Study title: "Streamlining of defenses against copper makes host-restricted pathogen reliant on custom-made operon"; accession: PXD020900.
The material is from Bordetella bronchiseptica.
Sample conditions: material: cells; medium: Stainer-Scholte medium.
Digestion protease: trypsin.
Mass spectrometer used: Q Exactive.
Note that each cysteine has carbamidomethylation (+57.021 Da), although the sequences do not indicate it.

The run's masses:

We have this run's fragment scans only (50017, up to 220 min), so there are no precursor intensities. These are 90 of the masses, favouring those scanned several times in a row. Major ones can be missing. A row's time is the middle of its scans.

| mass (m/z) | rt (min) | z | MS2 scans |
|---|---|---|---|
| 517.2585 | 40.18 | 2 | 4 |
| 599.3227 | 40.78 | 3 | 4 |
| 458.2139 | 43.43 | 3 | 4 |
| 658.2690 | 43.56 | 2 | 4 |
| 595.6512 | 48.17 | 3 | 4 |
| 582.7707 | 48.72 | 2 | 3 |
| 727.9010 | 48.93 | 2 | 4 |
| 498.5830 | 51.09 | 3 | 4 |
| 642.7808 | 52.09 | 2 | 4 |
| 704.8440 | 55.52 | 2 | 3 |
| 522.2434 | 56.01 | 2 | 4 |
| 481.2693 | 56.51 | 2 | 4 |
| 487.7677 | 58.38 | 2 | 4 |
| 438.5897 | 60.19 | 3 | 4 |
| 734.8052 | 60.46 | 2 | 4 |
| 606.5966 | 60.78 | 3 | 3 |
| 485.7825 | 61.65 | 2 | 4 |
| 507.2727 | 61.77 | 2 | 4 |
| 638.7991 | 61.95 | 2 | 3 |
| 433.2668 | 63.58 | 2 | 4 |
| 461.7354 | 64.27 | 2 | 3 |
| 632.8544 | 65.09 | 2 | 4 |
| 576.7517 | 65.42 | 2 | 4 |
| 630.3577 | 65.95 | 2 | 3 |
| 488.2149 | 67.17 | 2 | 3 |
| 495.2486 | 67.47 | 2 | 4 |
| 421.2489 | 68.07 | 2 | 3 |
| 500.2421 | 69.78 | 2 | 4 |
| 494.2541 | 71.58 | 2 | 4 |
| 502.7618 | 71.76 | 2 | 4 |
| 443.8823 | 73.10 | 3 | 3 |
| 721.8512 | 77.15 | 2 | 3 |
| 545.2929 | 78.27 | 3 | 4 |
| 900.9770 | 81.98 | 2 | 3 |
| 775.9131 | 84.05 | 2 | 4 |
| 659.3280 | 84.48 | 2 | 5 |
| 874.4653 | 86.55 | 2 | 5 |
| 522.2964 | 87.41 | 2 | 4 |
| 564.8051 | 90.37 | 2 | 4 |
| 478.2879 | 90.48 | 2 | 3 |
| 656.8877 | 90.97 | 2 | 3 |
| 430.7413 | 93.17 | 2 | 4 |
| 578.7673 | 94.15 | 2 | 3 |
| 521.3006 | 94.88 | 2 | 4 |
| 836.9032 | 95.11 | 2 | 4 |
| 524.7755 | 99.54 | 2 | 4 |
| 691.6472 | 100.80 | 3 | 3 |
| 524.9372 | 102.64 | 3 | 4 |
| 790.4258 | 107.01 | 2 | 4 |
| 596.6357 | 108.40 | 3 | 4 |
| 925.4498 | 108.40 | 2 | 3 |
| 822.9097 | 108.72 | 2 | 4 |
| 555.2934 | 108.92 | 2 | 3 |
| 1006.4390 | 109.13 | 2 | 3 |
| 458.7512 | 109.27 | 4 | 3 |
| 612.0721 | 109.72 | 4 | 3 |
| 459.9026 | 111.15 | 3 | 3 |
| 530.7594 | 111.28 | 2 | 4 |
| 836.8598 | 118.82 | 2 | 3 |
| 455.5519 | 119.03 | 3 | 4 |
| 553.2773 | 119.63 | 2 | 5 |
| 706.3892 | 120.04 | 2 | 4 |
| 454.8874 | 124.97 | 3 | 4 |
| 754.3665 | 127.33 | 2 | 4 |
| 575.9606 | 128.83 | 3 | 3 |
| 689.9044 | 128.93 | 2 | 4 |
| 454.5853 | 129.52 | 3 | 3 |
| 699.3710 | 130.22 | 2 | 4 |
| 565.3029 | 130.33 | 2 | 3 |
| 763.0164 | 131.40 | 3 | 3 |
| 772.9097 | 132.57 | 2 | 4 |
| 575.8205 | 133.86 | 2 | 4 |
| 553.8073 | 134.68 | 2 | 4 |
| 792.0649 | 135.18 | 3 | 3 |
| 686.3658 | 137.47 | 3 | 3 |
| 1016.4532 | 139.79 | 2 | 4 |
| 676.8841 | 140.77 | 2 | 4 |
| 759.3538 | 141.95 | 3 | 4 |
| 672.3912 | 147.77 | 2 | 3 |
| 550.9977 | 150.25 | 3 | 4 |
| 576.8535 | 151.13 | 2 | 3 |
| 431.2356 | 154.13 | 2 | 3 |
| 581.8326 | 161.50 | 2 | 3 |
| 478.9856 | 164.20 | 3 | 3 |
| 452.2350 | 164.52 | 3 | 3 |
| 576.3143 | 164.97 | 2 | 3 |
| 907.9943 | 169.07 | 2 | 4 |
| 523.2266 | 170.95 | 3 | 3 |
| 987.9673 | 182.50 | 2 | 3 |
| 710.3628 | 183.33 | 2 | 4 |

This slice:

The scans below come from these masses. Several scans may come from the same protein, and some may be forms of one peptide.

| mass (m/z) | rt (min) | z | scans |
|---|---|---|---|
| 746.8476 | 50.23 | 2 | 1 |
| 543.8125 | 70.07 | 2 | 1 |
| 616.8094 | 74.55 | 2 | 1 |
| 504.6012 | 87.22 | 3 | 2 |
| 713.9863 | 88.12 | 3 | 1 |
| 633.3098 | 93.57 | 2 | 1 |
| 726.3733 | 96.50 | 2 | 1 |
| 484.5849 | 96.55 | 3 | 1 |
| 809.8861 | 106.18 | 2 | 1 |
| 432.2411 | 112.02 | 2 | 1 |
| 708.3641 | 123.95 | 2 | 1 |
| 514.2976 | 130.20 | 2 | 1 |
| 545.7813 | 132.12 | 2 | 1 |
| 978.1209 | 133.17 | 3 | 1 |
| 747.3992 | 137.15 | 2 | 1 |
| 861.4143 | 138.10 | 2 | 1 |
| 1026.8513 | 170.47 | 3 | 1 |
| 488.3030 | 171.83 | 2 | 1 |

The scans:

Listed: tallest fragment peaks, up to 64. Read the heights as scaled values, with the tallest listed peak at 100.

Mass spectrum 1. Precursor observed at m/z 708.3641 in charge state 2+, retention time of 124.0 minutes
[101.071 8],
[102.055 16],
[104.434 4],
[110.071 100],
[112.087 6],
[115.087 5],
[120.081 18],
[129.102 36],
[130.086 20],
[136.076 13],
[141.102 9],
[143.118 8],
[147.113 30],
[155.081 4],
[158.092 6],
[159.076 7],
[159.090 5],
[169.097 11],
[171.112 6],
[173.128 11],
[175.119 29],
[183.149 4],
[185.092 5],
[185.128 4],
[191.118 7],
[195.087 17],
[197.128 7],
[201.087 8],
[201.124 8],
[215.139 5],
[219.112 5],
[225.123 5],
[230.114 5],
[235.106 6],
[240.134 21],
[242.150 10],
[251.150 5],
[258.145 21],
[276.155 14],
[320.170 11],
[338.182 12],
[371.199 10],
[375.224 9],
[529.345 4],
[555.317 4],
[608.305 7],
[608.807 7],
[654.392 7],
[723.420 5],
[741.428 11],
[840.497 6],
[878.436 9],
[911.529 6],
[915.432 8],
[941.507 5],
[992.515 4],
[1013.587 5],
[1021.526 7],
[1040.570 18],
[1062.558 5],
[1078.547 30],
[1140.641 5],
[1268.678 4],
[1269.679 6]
Peak annotations: y1 +R (175.119); y4 +IQL (529.345); y8 (1021.526); y9 +G (1078.547); y10²⁺ +H (608.305); b2 +SL (201.124); b3 +H (338.182); y1-NH3 (158.092); b3-H2O (320.170); a2 (173.128); Imm-Q (101.071); Imm-E (102.055); Imm-H (110.071); Imm-R-NH3 (112.087); Imm-F (120.081); y10²⁺ 13C (608.807)
Proposed peptides: {"SLHGSEFEIQLR": "90%"}
Probable second peptide in the scan: RVDLAVSVAEVEK/2 at m/z 707.90, with y1 (147.113); y2 (276.155); y3 (375.224); b6 (654.392); b7 (741.428); b8 (840.497); b9 (911.529); b10 (1040.570); b12 (1268.678)

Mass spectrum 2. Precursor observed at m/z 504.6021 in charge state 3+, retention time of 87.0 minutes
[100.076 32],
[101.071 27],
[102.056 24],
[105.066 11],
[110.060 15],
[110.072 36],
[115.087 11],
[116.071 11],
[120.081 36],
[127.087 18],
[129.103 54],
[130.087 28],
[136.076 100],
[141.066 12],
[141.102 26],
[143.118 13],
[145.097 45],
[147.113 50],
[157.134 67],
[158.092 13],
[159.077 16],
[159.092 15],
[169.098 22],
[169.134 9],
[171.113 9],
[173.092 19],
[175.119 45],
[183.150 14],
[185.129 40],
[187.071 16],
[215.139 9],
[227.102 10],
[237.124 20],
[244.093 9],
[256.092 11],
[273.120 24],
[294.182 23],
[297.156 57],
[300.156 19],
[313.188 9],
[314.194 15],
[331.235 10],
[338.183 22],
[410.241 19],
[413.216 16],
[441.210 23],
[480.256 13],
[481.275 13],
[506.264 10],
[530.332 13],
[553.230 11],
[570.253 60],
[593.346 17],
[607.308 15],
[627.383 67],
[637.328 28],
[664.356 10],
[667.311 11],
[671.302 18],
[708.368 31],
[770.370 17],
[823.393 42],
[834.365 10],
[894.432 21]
Peak annotations: none
Proposed peptides: unidentified
Part of the spectrum fits: LADAGIEYR/2 at m/z 504.26, with y1 (175.119); b2 (185.129); b3 (300.156); y2 (338.183); y5 (637.328); y6 (708.368); y7 (823.393); y8 (894.432)

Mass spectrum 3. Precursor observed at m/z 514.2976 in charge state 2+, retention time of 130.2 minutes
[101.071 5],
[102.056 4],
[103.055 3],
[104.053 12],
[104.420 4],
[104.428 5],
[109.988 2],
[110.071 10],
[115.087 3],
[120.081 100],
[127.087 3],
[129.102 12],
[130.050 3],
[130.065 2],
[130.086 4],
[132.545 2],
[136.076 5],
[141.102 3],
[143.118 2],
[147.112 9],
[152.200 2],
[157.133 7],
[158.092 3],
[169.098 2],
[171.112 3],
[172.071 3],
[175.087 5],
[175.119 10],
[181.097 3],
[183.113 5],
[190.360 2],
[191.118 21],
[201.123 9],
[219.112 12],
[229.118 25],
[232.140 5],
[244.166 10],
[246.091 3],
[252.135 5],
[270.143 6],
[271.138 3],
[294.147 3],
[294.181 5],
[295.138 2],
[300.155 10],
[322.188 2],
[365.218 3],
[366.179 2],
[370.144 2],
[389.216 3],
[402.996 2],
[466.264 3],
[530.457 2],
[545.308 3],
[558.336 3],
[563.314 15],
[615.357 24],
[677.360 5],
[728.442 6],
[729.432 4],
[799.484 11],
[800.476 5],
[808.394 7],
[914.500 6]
Peak annotations: y1 +R (175.119); y2 +G (232.140); y5 +NVI (558.336); y6 +G (615.357); y7 +I (728.442); y8 +A (799.484); y9 +D (914.500); b2 +ID (229.118); b3 +A (300.155); y1-NH3 (158.092); a2 (201.123); int GNV (271.138)
Proposed peptides: {"IDAIGNVIGR": "99%"}

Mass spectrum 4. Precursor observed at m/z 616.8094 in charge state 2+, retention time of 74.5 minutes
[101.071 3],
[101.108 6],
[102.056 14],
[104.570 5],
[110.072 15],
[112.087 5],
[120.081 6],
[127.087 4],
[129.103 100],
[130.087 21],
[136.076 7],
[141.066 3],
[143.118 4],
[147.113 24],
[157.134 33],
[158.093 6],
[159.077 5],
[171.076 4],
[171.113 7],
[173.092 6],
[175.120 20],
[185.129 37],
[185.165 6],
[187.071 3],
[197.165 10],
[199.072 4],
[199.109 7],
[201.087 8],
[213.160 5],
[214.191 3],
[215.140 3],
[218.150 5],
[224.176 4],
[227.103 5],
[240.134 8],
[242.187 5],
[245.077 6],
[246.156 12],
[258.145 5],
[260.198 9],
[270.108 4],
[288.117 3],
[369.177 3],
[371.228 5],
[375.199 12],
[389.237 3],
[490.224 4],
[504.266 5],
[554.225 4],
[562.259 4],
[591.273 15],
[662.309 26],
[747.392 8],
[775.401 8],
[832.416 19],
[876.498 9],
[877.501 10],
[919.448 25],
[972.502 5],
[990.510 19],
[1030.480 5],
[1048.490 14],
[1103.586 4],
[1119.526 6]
Peak annotations: y1 +R (175.120); y2 +A (246.156); y3 +E (375.199); y4 +D (490.224); y5 +T (591.273); y6 +A (662.309); y7 +L (775.401); y8 +G (832.416); y9 +S (919.448); y10 +E (1048.490); y11 +A (1119.526); b2 +LA (185.129); y1-NH3 (158.093); y10-H2O (1030.480); a2 (157.134); int SGL-H2O (240.134); int SGL (258.145); int AES-H2O (270.108); int AES (288.117); Imm-E (102.056); Imm-R-NH3 (112.087)
Proposed peptides: {"LAESGLATDEAR": "99%"}
Probable second peptide in the scan: KISGVGSVDEIK/2 at m/z 616.35, with y1 (147.113); b2 (242.187); y2 (260.198); y3 (389.237); y4 (504.266); y7 (747.392); b10 (972.502); y10 (990.510)

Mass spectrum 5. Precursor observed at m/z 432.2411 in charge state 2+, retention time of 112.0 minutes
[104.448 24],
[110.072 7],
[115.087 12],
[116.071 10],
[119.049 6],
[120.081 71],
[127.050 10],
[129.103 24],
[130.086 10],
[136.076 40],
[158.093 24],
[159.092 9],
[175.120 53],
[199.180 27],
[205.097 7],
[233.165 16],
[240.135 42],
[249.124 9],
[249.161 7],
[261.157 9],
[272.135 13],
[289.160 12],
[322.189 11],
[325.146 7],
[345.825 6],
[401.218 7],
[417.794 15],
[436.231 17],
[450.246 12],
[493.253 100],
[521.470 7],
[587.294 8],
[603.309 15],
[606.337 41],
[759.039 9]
Peak annotations: y1 +R (175.120); y3 +GG (289.160); y4 +F (436.231); y5 +G (493.253); y6 +I (606.337); y1-NH3 (158.093); y3-NH3 (272.135); b2-H2O (127.050); b3-H2O (240.135); int GF (205.097); Imm-F (120.081)
Proposed peptides: {"GSLIGFGGR": "99%"}

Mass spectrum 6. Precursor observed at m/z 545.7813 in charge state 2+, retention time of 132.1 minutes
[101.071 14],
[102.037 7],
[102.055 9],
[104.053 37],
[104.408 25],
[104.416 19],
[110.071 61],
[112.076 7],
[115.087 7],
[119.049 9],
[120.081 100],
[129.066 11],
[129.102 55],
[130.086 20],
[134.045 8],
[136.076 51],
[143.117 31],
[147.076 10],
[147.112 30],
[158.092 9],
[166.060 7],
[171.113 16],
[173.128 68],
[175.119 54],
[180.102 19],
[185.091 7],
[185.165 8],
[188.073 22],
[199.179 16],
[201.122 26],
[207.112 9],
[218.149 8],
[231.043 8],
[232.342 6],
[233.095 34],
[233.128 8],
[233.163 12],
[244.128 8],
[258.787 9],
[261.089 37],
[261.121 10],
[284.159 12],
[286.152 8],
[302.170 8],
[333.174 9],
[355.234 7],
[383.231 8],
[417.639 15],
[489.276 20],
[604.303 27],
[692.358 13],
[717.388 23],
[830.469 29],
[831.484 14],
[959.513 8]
Peak annotations: y1 +R (175.119); y4 +NIS (489.276); y5 +D (604.303); y6 +I (717.388); y7 +L (830.469); y8 +E (959.513); b2 +ME (261.089); y1-NH3 (158.092); a2 (233.095); Imm-E (102.055); Imm-M (104.053)
Proposed peptides: {"MELIDNISR": "99%"}

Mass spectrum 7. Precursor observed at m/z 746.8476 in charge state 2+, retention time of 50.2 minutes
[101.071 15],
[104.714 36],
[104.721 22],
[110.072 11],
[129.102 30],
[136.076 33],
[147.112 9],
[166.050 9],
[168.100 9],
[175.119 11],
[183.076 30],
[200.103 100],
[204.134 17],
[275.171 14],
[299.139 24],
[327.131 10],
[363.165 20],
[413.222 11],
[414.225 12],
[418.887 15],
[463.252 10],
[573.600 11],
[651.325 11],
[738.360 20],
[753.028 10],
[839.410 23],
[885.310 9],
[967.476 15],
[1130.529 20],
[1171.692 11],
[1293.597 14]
Peak annotations: y1 +K (147.112); y2 +G (204.134); y3 +A (275.171); y5 +TS (463.252); y7 +TS (651.325); y8 +S (738.360); y9 +T (839.410); y10 +Q (967.476); y11 +Y (1130.529); y12 +Y (1293.597); b2 +AQ (200.103); b3 +Y (363.165); y1-H2O (129.102); b2-NH3 (183.076); int YY-CO (299.139); int YY (327.131); Imm-Q (101.071); Imm-Y (136.076)
Proposed peptides: {"AQYYQTSTSTSAGK": "99%"}

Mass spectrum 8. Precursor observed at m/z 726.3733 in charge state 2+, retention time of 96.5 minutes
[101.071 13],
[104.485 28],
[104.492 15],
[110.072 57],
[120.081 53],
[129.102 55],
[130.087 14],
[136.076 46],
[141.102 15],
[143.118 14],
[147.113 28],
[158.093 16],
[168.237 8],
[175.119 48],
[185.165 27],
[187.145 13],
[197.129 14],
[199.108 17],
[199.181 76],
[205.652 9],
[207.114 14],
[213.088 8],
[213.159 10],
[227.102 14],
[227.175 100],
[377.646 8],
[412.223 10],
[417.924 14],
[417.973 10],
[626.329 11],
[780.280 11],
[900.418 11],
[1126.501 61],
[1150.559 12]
Peak annotations: y1 +K (147.113); y8 (900.418); y10 +PE (1126.501); b2 +LL (227.175); y1-H2O (129.102); y1-NH3 (130.087); a2 (199.181); int LV-CO (185.165); int VP (197.129); int PE-CO (199.108); int LV (213.159); int PE (227.102); Imm-H (110.072)
Proposed peptides: {"LLVPEDEGHDSIK": "75%", "something unlisted": "25%"}

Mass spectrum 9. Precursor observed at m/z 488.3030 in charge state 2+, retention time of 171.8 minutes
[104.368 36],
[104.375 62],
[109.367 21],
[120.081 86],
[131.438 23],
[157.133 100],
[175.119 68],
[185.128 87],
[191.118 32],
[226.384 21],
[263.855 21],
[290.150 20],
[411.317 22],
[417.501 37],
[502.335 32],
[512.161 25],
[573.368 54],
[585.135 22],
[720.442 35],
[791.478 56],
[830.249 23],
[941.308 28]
Peak annotations: y1 +R (175.119); y4 +ITL (502.335); y5 +A (573.368); y6 +F (720.442); y7 +A (791.478); b2 +LA (185.128); a2 (157.133); int AAF (290.150); Imm-F (120.081)
Proposed peptides: {"LAAFAITLR": "99%"}

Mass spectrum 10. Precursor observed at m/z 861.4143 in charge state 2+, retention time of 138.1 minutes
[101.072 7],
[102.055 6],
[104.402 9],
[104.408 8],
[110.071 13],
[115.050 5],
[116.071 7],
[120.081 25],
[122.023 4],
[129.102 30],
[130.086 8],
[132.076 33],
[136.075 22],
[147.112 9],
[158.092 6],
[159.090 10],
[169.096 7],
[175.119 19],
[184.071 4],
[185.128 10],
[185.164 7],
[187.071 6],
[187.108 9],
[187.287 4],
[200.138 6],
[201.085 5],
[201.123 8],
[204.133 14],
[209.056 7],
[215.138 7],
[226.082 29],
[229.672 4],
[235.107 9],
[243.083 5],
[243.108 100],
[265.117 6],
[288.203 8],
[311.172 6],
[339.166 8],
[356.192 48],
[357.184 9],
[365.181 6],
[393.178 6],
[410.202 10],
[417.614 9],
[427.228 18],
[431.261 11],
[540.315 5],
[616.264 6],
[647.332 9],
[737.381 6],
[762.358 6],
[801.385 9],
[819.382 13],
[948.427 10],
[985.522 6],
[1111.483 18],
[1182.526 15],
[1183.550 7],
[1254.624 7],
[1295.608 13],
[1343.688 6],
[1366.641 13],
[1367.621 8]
Peak annotations: y1 +K (147.112); y2 +G (204.133); y4 +NL (431.261); y6 +SE (647.332); y7 +D (762.358); y8 +G (819.382); y8²⁺ (410.202); y9 +E (948.427); y10 +Y (1111.483); y11 +A (1182.526); y12 +L (1295.608); y13 +A (1366.641); b2 +NQ (243.108); b3 +L (356.192); b4 +A (427.228); b5 +L (540.315); y1-H2O (129.102); y1-NH3 (130.086); y2-NH3 (187.108); y8-H2O (801.385); b2-NH3 (226.082); b3-NH3 (339.166); int LA (185.128); int EG (187.071); int AY (235.107); Imm-Q (101.072); Imm-E (102.055); Imm-Y (136.075)
Proposed peptides: {"NQLALAYEGDSENLGK": "90%"}

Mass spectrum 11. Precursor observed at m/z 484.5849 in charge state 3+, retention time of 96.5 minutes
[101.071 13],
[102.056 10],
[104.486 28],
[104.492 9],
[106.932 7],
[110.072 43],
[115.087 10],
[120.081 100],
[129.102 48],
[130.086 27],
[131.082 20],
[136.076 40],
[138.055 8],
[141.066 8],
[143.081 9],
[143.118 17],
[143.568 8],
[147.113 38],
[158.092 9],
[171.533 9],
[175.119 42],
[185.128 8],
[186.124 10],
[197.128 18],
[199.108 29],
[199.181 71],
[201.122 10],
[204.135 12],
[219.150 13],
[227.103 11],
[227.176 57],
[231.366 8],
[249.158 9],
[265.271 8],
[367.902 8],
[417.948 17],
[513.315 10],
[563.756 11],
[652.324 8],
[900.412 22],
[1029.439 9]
Peak annotations: y1 +K (147.113); y8 (900.412); y9 +E (1029.439); y10²⁺ +P (563.756); b2 +LL (227.176); y1-H2O (129.102); y1-NH3 (130.086); a2 (199.181); Imm-E (102.056); Imm-H (110.072)
Proposed peptides: {"LLVPEDEGHDSIK": "90%"}

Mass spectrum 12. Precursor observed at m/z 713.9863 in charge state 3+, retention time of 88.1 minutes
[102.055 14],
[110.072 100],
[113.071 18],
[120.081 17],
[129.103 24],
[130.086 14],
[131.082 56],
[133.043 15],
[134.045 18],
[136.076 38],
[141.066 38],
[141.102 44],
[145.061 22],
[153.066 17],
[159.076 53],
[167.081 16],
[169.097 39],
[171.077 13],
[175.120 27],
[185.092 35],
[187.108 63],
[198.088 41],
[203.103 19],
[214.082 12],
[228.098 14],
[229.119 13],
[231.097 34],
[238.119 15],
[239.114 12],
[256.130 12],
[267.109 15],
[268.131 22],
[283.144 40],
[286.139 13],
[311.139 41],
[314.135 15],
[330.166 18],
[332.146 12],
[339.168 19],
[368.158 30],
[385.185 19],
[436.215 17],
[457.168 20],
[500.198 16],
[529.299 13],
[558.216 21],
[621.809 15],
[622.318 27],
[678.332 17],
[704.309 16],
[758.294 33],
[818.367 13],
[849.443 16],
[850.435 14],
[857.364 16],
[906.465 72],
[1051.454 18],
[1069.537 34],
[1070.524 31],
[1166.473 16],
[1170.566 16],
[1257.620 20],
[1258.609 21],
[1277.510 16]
Peak annotations: none
Proposed peptides: unidentified

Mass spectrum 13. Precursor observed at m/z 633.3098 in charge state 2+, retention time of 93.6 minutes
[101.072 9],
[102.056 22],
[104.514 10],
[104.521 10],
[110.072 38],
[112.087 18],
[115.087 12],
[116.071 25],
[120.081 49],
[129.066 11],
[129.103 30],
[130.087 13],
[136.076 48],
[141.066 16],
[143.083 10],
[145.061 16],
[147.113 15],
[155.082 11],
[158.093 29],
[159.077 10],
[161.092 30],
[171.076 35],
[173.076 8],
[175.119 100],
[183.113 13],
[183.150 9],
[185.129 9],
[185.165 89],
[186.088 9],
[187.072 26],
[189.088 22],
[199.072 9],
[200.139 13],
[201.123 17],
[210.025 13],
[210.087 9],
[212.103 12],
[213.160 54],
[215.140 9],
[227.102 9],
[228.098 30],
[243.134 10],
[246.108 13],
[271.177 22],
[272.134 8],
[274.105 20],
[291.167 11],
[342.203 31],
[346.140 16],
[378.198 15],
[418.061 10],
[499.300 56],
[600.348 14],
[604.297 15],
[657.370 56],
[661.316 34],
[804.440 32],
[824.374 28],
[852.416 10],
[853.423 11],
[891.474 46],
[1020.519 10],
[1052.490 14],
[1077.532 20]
Peak annotations: y1 +R (175.119); y4 +PLN (499.300); y5 +T (600.348); y6 +G (657.370); y7 +F (804.440); y8 +S (891.474); y9 +E (1020.519); y10 +G (1077.532); b2 +TS (189.088); b3 +G (246.108); y1-NH3 (158.093); y2-NH3 (272.134); b2-H2O (171.076); b3-H2O (228.098); a2 (161.092); int SGE (274.105); Imm-E (102.056); Imm-R-NH3 (112.087); Imm-F (120.081)
Proposed peptides: {"TSGESFGTPLNR": "99%"}
Probable second peptide in the scan: VIEVYGPESSGK/2 at m/z 632.83, with y1 (147.113); b2 (213.160); y3 (291.167); b3 (342.203); y4 (378.198); y6 (604.297); y7 (661.316); y10 (1052.490)

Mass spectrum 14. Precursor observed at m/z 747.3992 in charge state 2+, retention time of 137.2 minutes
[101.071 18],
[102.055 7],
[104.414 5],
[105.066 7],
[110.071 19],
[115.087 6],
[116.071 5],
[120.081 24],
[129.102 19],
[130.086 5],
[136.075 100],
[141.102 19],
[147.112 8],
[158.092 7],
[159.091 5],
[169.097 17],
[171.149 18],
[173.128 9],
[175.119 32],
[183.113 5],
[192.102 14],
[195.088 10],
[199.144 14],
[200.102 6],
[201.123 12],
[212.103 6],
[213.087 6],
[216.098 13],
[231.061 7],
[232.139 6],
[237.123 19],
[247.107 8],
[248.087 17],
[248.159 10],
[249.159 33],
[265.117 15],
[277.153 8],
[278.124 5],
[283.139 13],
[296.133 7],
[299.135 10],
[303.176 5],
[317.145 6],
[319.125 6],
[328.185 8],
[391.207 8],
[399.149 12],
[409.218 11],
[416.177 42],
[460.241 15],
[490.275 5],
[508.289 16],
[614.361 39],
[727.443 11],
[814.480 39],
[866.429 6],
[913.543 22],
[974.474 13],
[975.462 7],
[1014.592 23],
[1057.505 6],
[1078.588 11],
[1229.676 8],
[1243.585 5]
Peak annotations: y1 +R (175.119); y2 +Q (303.176); y5 +PTI (614.361); y6 +L (727.443); y7 +S (814.480); y8 +V (913.543); y9 +T (1014.592); y11 +SQ (1229.676); b2 +YT (265.117); y1-NH3 (158.092); b2-H2O (247.107); a2 (237.123); int TSQ-H2O (299.135); int TSQ (317.145); Imm-Q (101.071); Imm-Y (136.075)
Proposed peptides: {"YTSQTVSLPTIQR": "99%"}

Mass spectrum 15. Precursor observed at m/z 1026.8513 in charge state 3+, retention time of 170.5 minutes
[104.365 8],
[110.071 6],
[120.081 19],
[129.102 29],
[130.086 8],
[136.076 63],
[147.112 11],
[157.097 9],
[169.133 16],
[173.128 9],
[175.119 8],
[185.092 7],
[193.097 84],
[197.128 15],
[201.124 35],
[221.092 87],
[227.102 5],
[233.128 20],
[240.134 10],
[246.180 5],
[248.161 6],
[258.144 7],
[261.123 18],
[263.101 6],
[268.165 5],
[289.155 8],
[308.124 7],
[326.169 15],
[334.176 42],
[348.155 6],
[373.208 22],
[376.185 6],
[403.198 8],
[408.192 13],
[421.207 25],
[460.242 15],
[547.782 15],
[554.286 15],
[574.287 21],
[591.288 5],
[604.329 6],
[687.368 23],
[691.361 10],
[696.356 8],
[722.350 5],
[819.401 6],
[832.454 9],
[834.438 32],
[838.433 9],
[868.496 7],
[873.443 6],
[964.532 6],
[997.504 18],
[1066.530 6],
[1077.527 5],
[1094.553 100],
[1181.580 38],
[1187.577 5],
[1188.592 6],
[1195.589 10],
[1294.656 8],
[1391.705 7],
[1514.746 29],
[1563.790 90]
Peak annotations: none
Proposed peptides: none found

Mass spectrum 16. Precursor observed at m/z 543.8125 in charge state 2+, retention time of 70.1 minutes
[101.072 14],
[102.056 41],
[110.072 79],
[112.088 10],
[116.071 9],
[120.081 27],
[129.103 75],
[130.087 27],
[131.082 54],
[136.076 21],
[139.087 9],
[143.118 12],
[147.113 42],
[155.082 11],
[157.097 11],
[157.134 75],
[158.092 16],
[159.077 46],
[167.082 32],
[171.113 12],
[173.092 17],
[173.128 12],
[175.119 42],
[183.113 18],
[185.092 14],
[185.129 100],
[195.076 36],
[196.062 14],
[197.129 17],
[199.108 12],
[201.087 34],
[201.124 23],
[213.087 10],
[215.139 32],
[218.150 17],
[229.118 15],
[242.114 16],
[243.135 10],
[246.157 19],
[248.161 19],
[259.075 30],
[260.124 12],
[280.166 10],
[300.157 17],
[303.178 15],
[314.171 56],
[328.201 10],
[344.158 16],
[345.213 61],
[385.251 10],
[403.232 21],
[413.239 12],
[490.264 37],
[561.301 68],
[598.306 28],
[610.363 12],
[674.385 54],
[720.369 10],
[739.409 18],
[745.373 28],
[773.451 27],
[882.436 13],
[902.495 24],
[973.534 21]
Peak annotations: y1 +K (147.113); y2 +A (218.150); y4 +GQ (403.232); y5 +S (490.264); y6 +A (561.301); y7 +I (674.385); y8 +V (773.451); y9 +E (902.495); y10 +A (973.534); b2 +IA (185.129); b3 +E (314.171); b4 +V (413.239); y1-H2O (129.103); y1-NH3 (130.087); y2-NH3 (201.124); a2 (157.134); int AEV (300.157); int ASGQ (344.158); Imm-Q (101.072); Imm-E (102.056)
Proposed peptides: {"IAEVIASGQAK": "99%"}

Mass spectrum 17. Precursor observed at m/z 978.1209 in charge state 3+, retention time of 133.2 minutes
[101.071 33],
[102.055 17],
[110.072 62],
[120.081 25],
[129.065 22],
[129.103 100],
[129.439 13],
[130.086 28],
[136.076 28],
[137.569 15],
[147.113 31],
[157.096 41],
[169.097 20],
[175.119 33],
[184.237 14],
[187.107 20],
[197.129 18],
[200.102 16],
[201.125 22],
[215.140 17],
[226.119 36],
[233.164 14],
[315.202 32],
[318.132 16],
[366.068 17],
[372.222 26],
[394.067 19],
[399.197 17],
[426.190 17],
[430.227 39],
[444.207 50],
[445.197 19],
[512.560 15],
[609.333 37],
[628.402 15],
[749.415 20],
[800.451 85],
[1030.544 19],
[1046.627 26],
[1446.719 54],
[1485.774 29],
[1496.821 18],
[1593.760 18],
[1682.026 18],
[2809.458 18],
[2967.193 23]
Peak annotations: none
Proposed peptides: no peptide assigned

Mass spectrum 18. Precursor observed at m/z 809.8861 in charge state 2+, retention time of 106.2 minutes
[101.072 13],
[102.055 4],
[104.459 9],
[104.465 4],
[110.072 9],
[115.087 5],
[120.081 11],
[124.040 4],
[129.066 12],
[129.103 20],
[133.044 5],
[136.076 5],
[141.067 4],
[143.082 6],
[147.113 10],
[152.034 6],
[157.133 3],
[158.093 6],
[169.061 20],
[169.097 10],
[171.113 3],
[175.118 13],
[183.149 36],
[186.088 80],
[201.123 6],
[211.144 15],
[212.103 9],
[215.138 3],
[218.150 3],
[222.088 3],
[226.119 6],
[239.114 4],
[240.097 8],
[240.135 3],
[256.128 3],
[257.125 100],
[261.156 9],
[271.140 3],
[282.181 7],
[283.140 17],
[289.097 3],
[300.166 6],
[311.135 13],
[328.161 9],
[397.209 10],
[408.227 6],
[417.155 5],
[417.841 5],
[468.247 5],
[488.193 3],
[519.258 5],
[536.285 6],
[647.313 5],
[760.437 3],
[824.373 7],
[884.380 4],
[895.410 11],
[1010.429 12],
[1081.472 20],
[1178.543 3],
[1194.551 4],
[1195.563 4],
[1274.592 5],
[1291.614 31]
Peak annotations: y1 +K (147.113); y2 +N (261.156); y3 +F (408.227); y4 +Q (536.285); y6 +CQ (824.373); y7 +A (895.410); y8 +D (1010.429); y9 +A (1081.472); y10 +I (1194.551); y11 +P (1291.614); b2 +GQ (186.088); b3 +A (257.125); b4 +A (328.161); y1-H2O (129.103); y4-NH3 (519.258); y5-NH3 (647.313); y11-NH3 (1274.592); b2-NH3 (169.061); b3-H2O (239.114); b3-NH3 (240.097); b4-NH3 (311.135); a2 (158.093); a4 (300.166); int AA-CO (115.087); int AA (143.082); int AP (169.097); int PI-CO (183.149); int PI (211.144); int AAP (240.135); int QAA (271.140); int API (282.181); int CQ (289.097); int PIAD (397.209); int CQQ (417.155); int PIADA (468.247); int ACQQ (488.193); Imm-Q (101.072); Imm-F (120.081); Imm-C(cam) (133.044); y10 13C (1195.563)
Proposed peptides: {"GQAAPIADACQQFNK": "99%"}

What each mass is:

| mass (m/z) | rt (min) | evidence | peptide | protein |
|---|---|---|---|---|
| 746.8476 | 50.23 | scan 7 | AQYYQTSTSTSAGK | Fimbrial-type adhesion domain-containing protein (A0ABR4RK94) |
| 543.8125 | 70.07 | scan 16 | IAEVIASGQAK | nuoN |
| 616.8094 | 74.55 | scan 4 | LAESGLATDEAR | dnaG |
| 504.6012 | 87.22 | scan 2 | unlabelled | - |
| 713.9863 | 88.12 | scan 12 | unlabelled | - |
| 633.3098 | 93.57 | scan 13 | TSGESFGTPLNR | Helicase (A0A0H3LRK2) |
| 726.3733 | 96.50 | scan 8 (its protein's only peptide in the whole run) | LLVPEDEGHDSIK (uncertain) | Integral membrane protein, YjbE family (A0ABR4RCF1), if the peptide is right (rests on one peptide) |
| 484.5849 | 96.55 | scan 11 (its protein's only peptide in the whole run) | LLVPEDEGHDSIK | Integral membrane protein, YjbE family (A0ABR4RCF1) (rests on one peptide) |
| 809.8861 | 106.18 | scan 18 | GQAAPIADACQQFNK | Helicase (A0A0H3LRK2) |
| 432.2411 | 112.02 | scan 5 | GSLIGFGGR | dnaG |
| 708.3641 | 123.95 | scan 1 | SLHGSEFEIQLR | Helicase (A0A0H3LRK2) |
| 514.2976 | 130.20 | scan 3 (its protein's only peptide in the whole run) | IDAIGNVIGR | Amidase, hydantoinase/carbamoylase family (A0ABR4R6W5) (rests on one peptide) |
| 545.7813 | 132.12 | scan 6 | MELIDNISR | Helicase (A0A0H3LRK2) |
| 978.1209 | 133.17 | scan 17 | unlabelled | - |
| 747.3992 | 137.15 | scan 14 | YTSQTVSLPTIQR | Fimbrial-type adhesion domain-containing protein (A0ABR4RK94) |
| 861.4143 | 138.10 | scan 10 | NQLALAYEGDSENLGK | Helicase (A0A0H3LRK2) |
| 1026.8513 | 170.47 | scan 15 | unlabelled | - |
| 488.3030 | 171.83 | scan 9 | LAAFAITLR | nuoN |

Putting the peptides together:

- Scans 1, 6, 10, 13 and 18: 5 peptides of Helicase (BB0908, A0A0H3LRK2). These scans cover residues 1-9, 85-96, 341-352, 415-430 and 1016-1030 of its 1095 residues.
- Scans 4 and 5: 2 peptides of DNA primase (dnaG, A0ABR4RC49). These scans cover residues 210-218 and 639-650 of its 669 residues.
- Scans 7 and 14: 2 peptides of Fimbrial-type adhesion domain-containing protein (L490_2805, A0ABR4RK94). These scans cover residues 210-222 and 320-333 of its 345 residues.
- Scans 9 and 16: 2 peptides of NADH-quinone oxidoreductase subunit N (nuoN, A0ABR4RKY0). These scans cover residues 194-204 and 253-261 of its 493 residues.